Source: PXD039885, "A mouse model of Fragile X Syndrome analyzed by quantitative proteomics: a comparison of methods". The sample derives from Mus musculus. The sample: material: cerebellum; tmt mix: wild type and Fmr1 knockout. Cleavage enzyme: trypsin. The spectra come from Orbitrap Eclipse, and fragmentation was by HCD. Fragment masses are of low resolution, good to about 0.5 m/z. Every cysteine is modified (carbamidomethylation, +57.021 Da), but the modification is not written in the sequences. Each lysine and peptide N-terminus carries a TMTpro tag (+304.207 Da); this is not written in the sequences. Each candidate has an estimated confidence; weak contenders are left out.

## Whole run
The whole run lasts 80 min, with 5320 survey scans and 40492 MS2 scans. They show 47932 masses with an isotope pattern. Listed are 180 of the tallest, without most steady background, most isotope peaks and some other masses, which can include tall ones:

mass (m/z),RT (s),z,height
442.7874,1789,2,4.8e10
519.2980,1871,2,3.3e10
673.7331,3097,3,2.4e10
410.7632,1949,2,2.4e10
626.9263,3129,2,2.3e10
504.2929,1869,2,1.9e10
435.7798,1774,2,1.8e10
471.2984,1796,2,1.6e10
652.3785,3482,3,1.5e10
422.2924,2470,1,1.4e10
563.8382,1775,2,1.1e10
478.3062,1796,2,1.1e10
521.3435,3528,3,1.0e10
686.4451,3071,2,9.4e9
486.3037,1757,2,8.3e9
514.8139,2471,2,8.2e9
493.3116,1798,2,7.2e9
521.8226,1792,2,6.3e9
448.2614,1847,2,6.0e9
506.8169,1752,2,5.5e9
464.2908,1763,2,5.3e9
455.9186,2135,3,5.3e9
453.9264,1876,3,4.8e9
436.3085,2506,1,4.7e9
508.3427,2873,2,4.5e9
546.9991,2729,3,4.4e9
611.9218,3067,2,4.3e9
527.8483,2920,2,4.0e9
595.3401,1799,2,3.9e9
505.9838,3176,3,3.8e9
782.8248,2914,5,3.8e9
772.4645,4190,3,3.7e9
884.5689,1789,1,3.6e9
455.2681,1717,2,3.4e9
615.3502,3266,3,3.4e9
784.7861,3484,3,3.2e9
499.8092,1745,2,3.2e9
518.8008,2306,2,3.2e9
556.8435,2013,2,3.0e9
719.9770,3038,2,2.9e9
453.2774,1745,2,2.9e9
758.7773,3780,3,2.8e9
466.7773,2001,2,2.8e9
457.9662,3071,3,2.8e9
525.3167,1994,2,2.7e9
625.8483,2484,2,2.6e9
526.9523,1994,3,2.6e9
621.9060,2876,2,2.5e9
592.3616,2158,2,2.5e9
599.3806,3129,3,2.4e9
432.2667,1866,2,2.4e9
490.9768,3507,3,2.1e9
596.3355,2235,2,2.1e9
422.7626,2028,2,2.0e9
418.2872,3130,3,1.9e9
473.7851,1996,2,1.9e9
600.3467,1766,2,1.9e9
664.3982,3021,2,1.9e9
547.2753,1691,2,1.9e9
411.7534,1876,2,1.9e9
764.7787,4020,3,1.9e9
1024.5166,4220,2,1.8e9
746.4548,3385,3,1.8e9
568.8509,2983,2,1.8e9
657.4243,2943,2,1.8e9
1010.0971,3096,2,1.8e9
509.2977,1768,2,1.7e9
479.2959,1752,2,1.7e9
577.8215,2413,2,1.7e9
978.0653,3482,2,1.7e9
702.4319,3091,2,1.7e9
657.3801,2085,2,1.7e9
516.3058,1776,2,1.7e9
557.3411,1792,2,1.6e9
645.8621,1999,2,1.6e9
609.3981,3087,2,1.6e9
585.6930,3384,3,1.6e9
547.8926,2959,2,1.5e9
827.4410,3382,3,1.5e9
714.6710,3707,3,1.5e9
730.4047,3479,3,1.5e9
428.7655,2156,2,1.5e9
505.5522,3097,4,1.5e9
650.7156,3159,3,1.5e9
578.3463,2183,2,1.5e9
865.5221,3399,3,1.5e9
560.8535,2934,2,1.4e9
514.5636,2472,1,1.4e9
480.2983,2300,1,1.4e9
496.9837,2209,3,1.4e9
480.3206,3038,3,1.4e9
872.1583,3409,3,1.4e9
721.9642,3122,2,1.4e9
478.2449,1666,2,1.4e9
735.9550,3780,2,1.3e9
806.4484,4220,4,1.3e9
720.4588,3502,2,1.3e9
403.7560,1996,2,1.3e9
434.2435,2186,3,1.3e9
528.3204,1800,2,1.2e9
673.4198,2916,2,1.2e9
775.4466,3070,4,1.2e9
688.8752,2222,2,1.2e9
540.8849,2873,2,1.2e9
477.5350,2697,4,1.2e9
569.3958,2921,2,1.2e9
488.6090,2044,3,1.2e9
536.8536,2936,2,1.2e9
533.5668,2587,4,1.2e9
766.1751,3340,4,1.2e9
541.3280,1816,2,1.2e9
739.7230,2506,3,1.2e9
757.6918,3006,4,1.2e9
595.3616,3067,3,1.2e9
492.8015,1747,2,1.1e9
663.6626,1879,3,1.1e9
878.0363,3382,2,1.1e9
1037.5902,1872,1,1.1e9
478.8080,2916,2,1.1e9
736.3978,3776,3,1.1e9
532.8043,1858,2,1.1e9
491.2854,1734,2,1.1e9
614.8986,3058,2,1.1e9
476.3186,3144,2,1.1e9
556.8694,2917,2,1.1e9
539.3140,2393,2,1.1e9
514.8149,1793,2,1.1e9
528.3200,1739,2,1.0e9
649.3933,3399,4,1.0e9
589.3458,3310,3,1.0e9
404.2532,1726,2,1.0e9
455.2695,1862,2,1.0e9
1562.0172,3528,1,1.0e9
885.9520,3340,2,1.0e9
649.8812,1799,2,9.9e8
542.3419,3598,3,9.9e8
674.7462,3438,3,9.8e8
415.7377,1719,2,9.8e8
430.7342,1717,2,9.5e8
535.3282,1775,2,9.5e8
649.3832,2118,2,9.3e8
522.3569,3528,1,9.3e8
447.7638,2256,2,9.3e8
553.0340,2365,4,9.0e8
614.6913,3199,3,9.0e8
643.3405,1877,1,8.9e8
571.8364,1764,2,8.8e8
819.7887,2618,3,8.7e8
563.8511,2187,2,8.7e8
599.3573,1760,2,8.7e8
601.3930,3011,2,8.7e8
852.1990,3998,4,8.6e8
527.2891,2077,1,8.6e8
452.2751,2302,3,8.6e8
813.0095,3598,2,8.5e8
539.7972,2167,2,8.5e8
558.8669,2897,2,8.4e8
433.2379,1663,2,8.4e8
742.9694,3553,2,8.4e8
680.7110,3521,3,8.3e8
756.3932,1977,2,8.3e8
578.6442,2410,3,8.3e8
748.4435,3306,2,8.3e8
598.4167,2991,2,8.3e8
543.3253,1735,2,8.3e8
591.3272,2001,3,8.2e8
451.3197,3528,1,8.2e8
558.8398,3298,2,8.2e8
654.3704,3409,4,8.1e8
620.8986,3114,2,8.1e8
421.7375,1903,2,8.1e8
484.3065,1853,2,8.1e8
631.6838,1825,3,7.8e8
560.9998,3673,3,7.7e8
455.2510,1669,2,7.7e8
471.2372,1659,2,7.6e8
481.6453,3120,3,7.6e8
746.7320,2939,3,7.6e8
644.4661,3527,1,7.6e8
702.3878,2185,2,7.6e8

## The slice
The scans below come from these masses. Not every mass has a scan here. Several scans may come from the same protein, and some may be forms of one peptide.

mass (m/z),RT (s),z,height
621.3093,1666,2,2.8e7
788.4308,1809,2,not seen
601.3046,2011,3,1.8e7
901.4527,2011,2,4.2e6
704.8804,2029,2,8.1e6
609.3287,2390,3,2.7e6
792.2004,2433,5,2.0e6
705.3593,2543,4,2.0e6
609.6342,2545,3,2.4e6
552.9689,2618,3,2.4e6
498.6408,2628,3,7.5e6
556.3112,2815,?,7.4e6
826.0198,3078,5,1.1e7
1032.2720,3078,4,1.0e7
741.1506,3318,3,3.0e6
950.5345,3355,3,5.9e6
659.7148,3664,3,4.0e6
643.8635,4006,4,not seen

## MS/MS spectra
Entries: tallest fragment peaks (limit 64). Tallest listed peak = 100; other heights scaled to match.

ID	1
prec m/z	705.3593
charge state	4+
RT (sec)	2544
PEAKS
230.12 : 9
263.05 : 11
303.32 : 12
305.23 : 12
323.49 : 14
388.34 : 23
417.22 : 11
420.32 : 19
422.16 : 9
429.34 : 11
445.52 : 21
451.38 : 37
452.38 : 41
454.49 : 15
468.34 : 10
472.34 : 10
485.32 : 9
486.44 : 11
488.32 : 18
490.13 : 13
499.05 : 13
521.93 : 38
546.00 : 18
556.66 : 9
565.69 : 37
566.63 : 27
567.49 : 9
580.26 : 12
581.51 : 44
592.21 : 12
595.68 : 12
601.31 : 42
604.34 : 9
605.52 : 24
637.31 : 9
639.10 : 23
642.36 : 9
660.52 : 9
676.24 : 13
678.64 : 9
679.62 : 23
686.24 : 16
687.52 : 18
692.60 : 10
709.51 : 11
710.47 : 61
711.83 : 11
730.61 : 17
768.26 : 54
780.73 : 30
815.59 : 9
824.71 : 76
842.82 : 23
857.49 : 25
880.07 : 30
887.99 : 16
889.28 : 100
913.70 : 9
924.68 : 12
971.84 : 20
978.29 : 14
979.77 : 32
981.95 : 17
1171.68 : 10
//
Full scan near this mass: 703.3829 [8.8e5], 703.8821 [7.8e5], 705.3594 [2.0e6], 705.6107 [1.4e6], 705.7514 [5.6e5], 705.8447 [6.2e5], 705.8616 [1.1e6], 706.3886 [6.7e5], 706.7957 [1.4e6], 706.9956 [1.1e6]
Best match: FEEM[Oxidation]NAELEENKELAQNR
Certainty: 0.99
Lower-ranked matches: none close
Protein: E3 ubiquitin-protein ligase BRE1A (Rnf20, Q5DTM8)
Annotation: [(889.28, "y12++"), (824.71, "y11++"), (710.47, "b3+"), (768.26, "y10++"), (581.51, "b2+"), (601.31, "y5+"), (452.38, "b1+"), (521.93, "b6++"), (880.07, "y12-H2O++"), (857.49, "b4+"), (639.10, "y8++"), (488.32, "y4+"), (730.61, "y6+"), (924.68, "y13++"), (417.22, "y3+"), (1171.68, "b7+")]

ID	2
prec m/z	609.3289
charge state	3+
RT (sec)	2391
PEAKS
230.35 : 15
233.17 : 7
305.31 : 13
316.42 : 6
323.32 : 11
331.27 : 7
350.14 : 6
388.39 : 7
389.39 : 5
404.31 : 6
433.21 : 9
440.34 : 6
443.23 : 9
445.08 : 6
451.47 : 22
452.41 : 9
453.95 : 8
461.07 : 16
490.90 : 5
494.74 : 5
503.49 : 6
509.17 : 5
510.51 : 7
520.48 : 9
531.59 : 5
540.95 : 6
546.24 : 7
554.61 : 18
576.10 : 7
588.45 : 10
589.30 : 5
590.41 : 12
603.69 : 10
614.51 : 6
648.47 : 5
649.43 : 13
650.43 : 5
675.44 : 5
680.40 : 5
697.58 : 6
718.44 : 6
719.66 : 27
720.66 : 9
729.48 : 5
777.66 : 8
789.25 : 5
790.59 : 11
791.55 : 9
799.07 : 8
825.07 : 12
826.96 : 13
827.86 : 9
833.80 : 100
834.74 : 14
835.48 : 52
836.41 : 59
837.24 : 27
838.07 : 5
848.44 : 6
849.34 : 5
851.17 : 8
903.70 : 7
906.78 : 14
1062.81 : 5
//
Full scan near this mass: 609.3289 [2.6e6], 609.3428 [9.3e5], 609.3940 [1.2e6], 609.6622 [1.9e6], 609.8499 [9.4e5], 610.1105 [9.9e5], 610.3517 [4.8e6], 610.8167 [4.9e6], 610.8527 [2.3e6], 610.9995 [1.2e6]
Best match: QSEQELAYLERR
Certainty: 0.99
Lower-ranked matches: none close
Protein: RNA binding motif protein 6 (Rbm6, S4R1W5)
Annotation: [(461.07, "y7++"), (906.78, "b5+"), (649.43, "b3+"), (603.69, "precursor-H2O+++"), (520.48, "b2+"), (433.21, "b1+"), (453.95, "b5++"), (777.66, "b4+"), (331.27, "y2+"), (510.51, "b6++"), (697.58, "y11++"), (718.44, "y5-H2O+"), (404.31, "y6++"), (650.43, "b3+ isotope")]

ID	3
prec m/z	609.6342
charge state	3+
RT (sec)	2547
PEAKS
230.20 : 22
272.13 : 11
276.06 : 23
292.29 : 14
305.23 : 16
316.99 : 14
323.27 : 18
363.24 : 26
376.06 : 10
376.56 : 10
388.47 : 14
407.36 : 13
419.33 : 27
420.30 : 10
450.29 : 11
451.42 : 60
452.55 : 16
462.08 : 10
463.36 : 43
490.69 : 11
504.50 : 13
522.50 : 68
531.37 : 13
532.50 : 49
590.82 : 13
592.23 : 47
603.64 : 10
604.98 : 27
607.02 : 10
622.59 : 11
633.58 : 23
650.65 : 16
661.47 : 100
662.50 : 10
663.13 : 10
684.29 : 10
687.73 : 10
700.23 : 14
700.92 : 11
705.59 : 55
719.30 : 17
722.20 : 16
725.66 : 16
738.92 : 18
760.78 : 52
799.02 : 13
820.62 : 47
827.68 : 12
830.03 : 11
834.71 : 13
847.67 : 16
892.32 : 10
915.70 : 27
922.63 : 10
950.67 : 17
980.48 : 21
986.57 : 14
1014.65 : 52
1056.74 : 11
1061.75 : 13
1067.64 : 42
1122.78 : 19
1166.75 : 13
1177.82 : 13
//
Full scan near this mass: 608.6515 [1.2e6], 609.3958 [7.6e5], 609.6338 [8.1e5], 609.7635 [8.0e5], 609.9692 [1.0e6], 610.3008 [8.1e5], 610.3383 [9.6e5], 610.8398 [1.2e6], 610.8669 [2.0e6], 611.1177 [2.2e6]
Best match: NLEVSCDLESGGSR
Certainty: 0.99
Lower-ranked matches: none close
Protein: 182 kDa tankyrase-1-binding protein (Tnks1bp1, P58871)
Annotation: [(661.47, "b3+"), (705.59, "y7+"), (760.78, "b4+"), (532.50, "b2+"), (820.62, "y8+"), (592.23, "y6+"), (463.36, "y5+"), (1067.64, "y10+"), (419.33, "b1+"), (633.58, "a3+"), (980.48, "y9+"), (1122.78, "b7+"), (847.67, "b5+"), (1166.75, "y11+"), (504.50, "a2+ or b6++"), (420.30, "b1+ isotope"), (662.50, "b3+ isotope")]

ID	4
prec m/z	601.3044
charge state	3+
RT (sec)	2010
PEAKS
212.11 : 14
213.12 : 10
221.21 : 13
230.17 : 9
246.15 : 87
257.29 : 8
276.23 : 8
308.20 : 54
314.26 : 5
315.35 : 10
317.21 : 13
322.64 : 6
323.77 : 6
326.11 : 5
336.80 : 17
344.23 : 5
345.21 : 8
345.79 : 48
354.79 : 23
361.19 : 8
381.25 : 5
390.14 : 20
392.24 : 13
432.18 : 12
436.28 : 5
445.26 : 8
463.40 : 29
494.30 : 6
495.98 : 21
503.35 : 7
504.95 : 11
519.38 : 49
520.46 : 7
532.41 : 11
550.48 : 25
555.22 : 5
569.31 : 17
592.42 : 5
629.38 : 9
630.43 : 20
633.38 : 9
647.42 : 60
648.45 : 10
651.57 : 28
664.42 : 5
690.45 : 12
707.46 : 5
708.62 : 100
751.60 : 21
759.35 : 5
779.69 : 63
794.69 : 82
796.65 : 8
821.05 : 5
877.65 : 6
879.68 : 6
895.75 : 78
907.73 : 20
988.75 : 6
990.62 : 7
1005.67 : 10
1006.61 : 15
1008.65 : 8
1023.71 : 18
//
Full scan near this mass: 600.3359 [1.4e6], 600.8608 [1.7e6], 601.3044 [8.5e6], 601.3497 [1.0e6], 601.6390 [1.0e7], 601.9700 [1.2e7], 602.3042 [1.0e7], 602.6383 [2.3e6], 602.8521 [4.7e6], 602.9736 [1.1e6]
Best match: SASTGAQTFQSADAR
Certainty: 0.99
Lower-ranked matches: none close
Protein: Sodium- and chloride-dependent glycine transporter 2 (Slc6a5, Q761V0)
Annotation: [(708.62, "b5+"), (246.15, "y2+"), (794.69, "y7+"), (895.75, "y8+"), (779.69, "b6+"), (647.42, "y6+"), (519.38, "y5+"), (463.40, "b2+"), (651.57, "b4+"), (550.48, "b3+"), (495.98, "b8-H2O++"), (751.60, "a6+"), (630.43, "y6-NH3+"), (907.73, "b7+"), (1023.71, "y9+"), (432.18, "y4+"), (532.41, "b3-H2O+"), (504.95, "b8++"), (648.45, "y6+ isotope"), (361.19, "y3+"), (1008.65, "b8+"), (990.62, "b8-H2O+"), (520.46, "y5+ isotope"), (877.65, "y8-H2O+")]

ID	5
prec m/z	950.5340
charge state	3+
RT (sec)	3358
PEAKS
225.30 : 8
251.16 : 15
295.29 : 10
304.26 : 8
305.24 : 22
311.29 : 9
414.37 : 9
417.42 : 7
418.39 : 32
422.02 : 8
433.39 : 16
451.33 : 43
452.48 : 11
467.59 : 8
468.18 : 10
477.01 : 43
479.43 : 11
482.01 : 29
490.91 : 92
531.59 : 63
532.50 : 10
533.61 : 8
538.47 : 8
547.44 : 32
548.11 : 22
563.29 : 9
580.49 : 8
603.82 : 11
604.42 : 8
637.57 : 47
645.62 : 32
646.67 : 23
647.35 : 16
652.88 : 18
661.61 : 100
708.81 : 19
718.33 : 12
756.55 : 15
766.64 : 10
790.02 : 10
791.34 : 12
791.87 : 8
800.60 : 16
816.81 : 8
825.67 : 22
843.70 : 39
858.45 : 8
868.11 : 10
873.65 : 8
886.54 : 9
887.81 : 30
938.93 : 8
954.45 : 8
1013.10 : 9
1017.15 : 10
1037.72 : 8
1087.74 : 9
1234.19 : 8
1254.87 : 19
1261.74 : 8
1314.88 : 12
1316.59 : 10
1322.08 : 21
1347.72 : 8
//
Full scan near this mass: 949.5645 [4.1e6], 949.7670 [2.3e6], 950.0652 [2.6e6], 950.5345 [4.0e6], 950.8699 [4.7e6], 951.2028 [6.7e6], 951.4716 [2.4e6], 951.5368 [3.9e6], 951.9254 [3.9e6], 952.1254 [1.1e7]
Best match: ILPQSHLIDLPGSSLSSYGEK
Certainty: 0.99
Lower-ranked matches: none close
Protein: Kelch repeat and BTB domain-containing protein 3 (Kbtbd3, Q8BHI4)
Annotation: [(661.61, "b9++"), (490.91, "b6++"), (531.59, "b2+"), (637.57, "y3+"), (451.33, "y1+"), (843.70, "b5+"), (547.44, "b7++"), (418.39, "b1+"), (887.81, "y5+"), (825.67, "b5-H2O+"), (1322.08, "b9+"), (708.81, "y11++"), (800.60, "y4+"), (433.39, "y1-H2O+"), (718.33, "b10++"), (452.48, "y1+ isotope"), (766.64, "b11++"), (532.50, "b2+ isotope"), (1087.74, "y7+"), (938.93, "b15++"), (580.49, "y2+"), (1261.74, "y9+")]

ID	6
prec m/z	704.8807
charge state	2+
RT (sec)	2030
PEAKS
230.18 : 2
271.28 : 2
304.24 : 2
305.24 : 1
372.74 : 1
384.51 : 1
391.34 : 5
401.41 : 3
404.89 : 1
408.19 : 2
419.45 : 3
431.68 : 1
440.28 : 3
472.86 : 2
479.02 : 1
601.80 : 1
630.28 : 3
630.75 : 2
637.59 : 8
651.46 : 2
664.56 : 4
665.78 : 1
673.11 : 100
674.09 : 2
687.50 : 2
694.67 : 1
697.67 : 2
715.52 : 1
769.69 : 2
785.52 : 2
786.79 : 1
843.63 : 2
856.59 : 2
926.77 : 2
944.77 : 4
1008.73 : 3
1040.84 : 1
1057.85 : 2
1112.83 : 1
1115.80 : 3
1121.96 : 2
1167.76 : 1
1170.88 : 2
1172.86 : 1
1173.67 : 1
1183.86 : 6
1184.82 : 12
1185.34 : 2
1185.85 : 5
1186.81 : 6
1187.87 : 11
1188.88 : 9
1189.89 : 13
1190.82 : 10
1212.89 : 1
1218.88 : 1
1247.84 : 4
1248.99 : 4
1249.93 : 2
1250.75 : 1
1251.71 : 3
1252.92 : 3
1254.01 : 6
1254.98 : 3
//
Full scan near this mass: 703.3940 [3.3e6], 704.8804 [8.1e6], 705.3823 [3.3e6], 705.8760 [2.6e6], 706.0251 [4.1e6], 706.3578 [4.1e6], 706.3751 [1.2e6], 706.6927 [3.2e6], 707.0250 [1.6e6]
Best match: NM[Oxidation]QNAEIIR
Certainty: 0.90
Lower-ranked matches: none close
Protein: Cohesin subunit SA-1 (Stag1, Q9D3E6)
Annotation: [(391.34, "a1+"), (401.41, "y3+"), (1008.73, "b6+"), (419.45, "b1+"), (697.67, "y6-H2O+"), (843.63, "y7+")]

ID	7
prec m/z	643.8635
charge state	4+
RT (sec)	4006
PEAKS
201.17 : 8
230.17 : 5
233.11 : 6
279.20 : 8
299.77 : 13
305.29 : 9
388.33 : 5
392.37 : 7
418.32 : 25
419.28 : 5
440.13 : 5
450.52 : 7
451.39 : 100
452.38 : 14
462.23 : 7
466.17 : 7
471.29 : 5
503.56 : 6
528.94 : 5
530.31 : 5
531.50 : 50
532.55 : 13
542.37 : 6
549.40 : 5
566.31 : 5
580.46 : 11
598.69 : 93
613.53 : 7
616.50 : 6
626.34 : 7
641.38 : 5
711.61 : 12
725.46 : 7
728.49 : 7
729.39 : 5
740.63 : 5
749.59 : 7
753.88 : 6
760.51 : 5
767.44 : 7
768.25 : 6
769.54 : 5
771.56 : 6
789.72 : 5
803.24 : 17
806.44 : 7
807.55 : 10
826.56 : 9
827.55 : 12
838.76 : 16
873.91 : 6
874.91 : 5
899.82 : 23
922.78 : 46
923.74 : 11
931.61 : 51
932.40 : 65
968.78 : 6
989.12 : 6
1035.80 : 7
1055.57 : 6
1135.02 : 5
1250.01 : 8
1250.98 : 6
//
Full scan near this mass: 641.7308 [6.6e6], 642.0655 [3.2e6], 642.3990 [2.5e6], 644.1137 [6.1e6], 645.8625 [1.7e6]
Best match: LIIYDIVDM[Oxidation]HAAADIFK
Certainty: 0.99
Lower-ranked matches: none close
Protein: Cohesin subunit SA-1 (Stag1, Q9D3E6)
Annotation: [(451.39, "y1+"), (598.69, "y2+"), (931.61, "b14++"), (531.50, "b2+"), (922.78, "b5+ or b14-H2O++"), (418.32, "b1+"), (803.24, "b11++"), (838.76, "b12++"), (452.38, "y1+ isotope"), (299.77, "y2++"), (532.55, "b2+ isotope"), (711.61, "y3+"), (580.46, "y2-H2O+ or y8-NH3++"), (807.55, "b4+"), (826.56, "y4+"), (1250.01, "b8+"), (767.44, "b10++"), (1035.80, "b6+"), (503.56, "a2+"), (968.78, "y6+"), (1250.98, "b8+ isotope"), (769.54, "y11++"), (419.28, "b1+ isotope"), (789.72, "b4-H2O+")]

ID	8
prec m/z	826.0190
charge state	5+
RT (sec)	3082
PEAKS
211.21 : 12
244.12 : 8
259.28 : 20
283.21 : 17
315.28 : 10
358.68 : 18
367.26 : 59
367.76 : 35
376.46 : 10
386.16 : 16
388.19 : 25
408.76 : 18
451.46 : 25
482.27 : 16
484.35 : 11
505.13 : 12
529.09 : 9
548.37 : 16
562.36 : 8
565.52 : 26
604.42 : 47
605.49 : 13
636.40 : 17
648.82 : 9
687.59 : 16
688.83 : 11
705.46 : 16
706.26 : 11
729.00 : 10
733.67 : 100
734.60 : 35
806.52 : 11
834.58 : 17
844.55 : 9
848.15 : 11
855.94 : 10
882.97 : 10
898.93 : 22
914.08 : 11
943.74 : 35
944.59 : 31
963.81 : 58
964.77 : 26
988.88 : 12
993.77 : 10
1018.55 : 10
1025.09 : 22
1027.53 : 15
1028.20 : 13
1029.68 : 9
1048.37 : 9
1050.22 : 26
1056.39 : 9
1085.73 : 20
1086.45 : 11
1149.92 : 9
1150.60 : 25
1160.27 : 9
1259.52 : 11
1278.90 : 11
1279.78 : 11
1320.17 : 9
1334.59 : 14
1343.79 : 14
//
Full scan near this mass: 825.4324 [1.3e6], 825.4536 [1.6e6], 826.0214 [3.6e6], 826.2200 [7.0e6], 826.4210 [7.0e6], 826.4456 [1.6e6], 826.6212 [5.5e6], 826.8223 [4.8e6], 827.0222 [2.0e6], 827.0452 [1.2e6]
Best match: AEVTEEVEDGKEEDEEEEAENALPIPANK
Certainty: 0.99
Lower-ranked matches: none close
Protein: STE20-like serine/threonine-protein kinase (Slk, O54988)
Annotation: [(733.67, "y4+"), (367.26, "y4++"), (604.42, "b3+"), (943.74, "y6+"), (734.60, "y4+ isotope"), (565.52, "y2+"), (451.46, "y1+"), (898.93, "b11++"), (834.58, "b5+"), (636.40, "y3+"), (548.37, "y2-NH3+"), (705.46, "b4+"), (687.59, "b4-H2O+"), (605.49, "b3+ isotope"), (1278.90, "b17++"), (376.46, "b1+"), (529.09, "y7++"), (1149.92, "b15++")]

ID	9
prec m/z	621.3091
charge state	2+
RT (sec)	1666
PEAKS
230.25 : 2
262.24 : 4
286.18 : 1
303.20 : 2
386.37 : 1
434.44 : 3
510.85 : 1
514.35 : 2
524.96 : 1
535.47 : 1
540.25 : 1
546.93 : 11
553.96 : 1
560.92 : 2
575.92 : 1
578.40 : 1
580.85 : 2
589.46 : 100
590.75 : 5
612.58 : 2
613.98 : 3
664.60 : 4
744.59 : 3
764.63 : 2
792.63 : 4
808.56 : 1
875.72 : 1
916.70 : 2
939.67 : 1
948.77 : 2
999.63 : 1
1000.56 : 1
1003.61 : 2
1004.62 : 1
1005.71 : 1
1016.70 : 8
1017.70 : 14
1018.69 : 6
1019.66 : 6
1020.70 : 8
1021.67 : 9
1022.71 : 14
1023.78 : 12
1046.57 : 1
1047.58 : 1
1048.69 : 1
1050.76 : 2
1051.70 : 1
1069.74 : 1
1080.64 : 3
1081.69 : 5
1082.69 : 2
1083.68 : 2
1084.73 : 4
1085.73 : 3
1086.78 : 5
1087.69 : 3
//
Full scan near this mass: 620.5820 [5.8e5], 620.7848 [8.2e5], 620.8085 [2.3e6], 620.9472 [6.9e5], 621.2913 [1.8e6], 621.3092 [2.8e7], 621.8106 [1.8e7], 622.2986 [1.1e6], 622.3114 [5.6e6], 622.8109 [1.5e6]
Best match: ETEQM[Oxidation]QR
Certainty: 0.90
Lower-ranked matches: none close
Protein: STE20-like serine/threonine-protein kinase (Slk, O54988)
Annotation: [(664.60, "b3+"), (792.63, "b4+"), (434.44, "b1+"), (764.63, "a4+"), (303.20, "y2+")]

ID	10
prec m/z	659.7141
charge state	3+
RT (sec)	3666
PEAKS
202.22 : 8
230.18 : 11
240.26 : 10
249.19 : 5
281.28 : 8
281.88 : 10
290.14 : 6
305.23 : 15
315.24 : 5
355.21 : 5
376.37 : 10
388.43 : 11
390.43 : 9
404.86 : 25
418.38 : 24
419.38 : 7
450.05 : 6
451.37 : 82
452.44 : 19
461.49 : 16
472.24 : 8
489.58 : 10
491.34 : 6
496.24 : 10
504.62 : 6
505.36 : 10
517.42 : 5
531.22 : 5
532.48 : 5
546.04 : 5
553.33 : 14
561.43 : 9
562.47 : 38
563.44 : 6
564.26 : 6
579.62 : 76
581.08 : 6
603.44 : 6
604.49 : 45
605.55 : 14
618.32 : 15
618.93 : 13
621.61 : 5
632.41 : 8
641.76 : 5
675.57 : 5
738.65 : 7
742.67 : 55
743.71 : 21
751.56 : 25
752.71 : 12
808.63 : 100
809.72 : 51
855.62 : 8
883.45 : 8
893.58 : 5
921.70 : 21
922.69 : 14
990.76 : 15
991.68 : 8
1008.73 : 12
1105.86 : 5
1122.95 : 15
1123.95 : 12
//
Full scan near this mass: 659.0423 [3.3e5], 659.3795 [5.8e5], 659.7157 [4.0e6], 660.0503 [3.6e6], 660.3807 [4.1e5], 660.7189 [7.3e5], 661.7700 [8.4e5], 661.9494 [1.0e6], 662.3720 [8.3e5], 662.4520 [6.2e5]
Best match: IADFGLSNLYQK
Certainty: 0.99
Lower-ranked matches: none close
Protein: NUAK family SNF1-like kinase 1 (Nuak1, Q641K5)
Annotation: [(808.63, "b5+"), (451.37, "y1+"), (579.62, "y2+"), (742.67, "y3+"), (809.72, "b5+ isotope"), (604.49, "b3+"), (404.86, "b5++"), (751.56, "b4+"), (418.38, "b1+"), (921.70, "b6+"), (743.71, "y3+ isotope"), (452.44, "y1+ isotope"), (461.49, "a2+ or b6++"), (922.69, "b6+ isotope"), (605.55, "b3+ isotope"), (752.71, "b4+ isotope"), (1008.73, "b7+"), (489.58, "b2+"), (376.37, "b4++"), (390.43, "a1+"), (855.62, "y4+"), (419.38, "b1+ isotope")]

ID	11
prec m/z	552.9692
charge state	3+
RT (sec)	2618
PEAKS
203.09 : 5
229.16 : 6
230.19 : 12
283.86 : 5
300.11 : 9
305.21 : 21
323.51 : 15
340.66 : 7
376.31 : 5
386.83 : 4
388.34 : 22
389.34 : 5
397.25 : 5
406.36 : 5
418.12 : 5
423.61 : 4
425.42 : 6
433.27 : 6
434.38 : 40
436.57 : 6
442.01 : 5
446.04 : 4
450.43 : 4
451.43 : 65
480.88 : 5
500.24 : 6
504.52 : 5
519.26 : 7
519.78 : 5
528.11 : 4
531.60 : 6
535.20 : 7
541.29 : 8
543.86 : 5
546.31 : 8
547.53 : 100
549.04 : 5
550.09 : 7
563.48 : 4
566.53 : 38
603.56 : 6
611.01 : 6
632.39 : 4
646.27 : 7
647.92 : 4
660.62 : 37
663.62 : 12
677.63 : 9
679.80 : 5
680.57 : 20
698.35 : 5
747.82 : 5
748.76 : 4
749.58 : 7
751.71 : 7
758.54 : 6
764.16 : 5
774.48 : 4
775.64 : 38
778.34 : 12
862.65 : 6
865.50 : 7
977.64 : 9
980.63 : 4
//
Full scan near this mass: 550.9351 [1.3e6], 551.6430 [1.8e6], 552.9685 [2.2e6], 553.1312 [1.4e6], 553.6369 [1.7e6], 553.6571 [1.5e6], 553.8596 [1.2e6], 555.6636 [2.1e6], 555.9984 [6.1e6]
Best match: ELLDSDNDK
Certainty: 0.99
Lower-ranked matches: none close
Protein: Bromodomain PHD finger transcription factor (Bptf, A2A654)
Annotation: [(547.53, "b2+"), (451.43, "y1+"), (434.38, "b1+"), (775.64, "b4+"), (566.53, "y2+"), (660.62, "b3+"), (388.34, "b4++"), (680.57, "y3+"), (663.62, "y3-NH3+"), (977.64, "b6+"), (546.31, "b7++"), (862.65, "b5+"), (442.01, "y5++")]

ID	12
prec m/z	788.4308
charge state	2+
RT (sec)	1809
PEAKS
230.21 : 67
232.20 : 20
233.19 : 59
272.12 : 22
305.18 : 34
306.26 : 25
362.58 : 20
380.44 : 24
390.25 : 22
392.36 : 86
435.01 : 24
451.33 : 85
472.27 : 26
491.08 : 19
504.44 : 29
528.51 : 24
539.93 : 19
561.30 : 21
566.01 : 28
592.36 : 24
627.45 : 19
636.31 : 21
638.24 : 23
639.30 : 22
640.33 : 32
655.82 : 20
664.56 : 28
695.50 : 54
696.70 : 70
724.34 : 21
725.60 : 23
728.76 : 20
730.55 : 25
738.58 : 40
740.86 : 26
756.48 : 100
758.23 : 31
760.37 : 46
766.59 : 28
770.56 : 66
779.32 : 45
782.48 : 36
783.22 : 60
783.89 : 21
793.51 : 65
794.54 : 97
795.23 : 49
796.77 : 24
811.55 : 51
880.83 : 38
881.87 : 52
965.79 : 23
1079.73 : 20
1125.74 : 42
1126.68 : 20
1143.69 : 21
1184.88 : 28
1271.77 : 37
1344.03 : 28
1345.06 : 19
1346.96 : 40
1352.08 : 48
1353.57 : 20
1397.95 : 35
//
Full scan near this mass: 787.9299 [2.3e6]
Best match: SSSESPGSTK as its M+1 isotope
Certainty: 0.99
Lower-ranked matches: none close
Protein: Bromodomain PHD finger transcription factor (Bptf, A2A654)
Annotation: [(392.36, "b1+"), (451.33, "y1+ or a2+"), (696.70, "y4+"), (793.51, "y5+"), (695.50, "b4+"), (779.32, "precursor-H2O++"), (880.83, "y6+"), (782.48, "b5+"), (592.36, "y9++"), (1079.73, "y8-NH3+")]

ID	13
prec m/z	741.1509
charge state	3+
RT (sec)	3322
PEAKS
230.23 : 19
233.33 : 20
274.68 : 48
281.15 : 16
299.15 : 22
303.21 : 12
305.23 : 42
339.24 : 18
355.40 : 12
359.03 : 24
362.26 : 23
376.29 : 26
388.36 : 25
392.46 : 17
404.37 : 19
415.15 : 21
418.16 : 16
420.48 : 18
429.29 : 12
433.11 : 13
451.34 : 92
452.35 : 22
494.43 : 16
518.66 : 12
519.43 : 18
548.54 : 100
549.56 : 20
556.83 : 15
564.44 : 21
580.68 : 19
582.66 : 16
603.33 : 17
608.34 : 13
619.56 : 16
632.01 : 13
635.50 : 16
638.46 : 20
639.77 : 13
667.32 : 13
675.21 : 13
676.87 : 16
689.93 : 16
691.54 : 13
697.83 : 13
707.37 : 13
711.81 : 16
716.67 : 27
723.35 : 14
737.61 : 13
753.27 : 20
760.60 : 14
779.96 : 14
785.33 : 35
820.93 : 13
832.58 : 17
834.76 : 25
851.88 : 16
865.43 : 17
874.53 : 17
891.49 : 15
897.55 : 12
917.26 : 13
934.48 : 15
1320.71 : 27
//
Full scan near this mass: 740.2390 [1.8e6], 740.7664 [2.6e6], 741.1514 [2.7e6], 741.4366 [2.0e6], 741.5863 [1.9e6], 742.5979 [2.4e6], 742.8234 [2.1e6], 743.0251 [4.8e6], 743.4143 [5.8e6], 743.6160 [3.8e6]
Best match: no peptide assigned

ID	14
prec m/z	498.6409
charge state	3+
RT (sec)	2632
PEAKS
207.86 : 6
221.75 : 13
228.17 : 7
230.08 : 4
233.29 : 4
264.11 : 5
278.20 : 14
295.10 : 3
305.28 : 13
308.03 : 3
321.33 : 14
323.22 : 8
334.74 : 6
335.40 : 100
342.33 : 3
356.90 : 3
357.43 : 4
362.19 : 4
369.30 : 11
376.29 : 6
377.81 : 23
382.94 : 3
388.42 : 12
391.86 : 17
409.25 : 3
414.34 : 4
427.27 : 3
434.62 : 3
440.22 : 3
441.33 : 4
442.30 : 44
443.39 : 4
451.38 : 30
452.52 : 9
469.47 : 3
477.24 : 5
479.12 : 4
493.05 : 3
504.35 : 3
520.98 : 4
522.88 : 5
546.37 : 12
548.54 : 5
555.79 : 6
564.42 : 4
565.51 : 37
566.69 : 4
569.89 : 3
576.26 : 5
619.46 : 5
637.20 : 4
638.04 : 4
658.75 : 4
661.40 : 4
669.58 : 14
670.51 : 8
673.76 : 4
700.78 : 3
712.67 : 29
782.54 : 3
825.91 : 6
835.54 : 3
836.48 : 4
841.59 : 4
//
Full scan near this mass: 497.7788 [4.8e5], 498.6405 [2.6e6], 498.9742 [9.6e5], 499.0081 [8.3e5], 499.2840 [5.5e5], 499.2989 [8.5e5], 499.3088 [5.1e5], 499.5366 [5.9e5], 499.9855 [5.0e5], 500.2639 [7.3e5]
Best match: HINIFNK
Certainty: 0.99
Lower-ranked matches: none close
Protein: Sentrin-specific protease 7 (Senp7, Q8BUH8)
Annotation: [(335.40, "b3++"), (442.30, "b1+"), (565.51, "y2+"), (451.38, "y1+"), (712.67, "y3+"), (391.86, "b4++"), (278.20, "b2++"), (669.58, "b3+"), (221.75, "b1++"), (452.52, "y1+ isotope"), (566.69, "y2+ isotope"), (443.39, "b1+ isotope"), (782.54, "b4+")]

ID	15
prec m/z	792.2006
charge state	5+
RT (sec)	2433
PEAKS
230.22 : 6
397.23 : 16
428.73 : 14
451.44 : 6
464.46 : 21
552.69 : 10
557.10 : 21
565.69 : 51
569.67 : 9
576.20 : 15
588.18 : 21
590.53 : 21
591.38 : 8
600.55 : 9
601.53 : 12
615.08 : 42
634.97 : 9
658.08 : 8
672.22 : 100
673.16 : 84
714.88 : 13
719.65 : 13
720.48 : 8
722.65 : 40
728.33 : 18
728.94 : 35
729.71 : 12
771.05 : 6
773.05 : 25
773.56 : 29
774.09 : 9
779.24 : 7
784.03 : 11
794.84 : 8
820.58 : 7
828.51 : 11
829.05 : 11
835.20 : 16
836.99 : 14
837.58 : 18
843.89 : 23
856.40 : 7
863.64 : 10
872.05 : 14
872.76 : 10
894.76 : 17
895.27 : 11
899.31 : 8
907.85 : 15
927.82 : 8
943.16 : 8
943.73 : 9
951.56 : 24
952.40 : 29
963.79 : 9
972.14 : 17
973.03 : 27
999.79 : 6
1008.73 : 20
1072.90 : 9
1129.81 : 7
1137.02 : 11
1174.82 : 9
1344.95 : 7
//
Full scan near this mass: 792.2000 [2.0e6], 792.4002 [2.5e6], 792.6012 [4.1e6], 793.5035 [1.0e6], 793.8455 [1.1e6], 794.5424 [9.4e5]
Best match: AVDEHASDVNLETGAELNDQTVGIHEN[Deamidated]GREK
Certainty: 0.80
Lower-ranked matches: something else [0.20]
Protein: STE20-like serine/threonine-protein kinase (Slk, O54988), if the peptide is right
Annotation: [(672.22, "b10++ or y15+++"), (565.69, "b8++"), (615.08, "b9++"), (722.65, "y10++"), (773.05, "y11++"), (951.56, "y14++"), (464.46, "b6++"), (590.53, "b3+"), (728.33, "b11++"), (894.76, "y13++"), (972.14, "b16++"), (397.23, "y4++"), (907.85, "b15++"), (428.73, "b5++"), (836.99, "y12++"), (872.05, "b14++"), (1137.02, "y18++"), (872.76, "y21+++"), (943.73, "y23+++"), (1174.82, "y7+"), (1072.90, "y16++"), (591.38, "b3+ isotope"), (1344.95, "y9+"), (856.40, "b5+"), (451.44, "y1+")]

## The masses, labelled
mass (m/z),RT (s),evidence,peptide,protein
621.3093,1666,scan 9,ETEQM[Oxidation]QR,Slk
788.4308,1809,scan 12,SSSESPGSTK as its M+1 isotope,Bptf
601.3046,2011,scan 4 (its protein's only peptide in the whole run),SASTGAQTFQSADAR,Slc6a5 (rests on one peptide)
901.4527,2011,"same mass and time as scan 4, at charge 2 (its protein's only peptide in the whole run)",SASTGAQTFQSADAR,Slc6a5 (rests on one peptide)
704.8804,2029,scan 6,NM[Oxidation]QNAEIIR,Stag1
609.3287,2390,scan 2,QSEQELAYLERR,Rbm6
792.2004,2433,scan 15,AVDEHASDVNLETGAELNDQTVGIHEN[Deamidated]GREK (uncertain),"Slk, if the peptide is right"
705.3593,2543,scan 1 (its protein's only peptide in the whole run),FEEM[Oxidation]NAELEENKELAQNR,Rnf20 (rests on one peptide)
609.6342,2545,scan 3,NLEVSCDLESGGSR,Tnks1bp1
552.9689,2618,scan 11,ELLDSDNDK,Bptf
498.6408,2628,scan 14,HINIFNK,Senp7
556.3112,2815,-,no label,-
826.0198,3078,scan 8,AEVTEEVEDGKEEDEEEEAENALPIPANK,Slk
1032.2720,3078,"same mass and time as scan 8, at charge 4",AEVTEEVEDGKEEDEEEEAENALPIPANK,Slk
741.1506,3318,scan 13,no label,-
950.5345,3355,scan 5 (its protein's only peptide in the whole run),ILPQSHLIDLPGSSLSSYGEK,Kbtbd3 (rests on one peptide)
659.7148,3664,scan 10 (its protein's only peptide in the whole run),IADFGLSNLYQK,Nuak1 (rests on one peptide)
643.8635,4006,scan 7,LIIYDIVDM[Oxidation]HAAADIFK,Stag1

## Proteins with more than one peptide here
- Scans 6 and 7: 2 peptides of Cohesin subunit SA-1 (Stag1, Q9D3E6). These scans cover residues 141-149 and 875-891 of its 1258 residues.
- Scans 8 and 9: 2 peptides of STE20-like serine/threonine-protein kinase (Slk, O54988). These scans cover residues 309-337 and 1043-1049 of its 1233 residues. Scan 15 may belong here too.
- Scans 11 and 12: 2 peptides of Bromodomain PHD finger transcription factor (Bptf, A2A654). These scans cover residues 1129-1137 and 1229-1238 of its 3036 residues.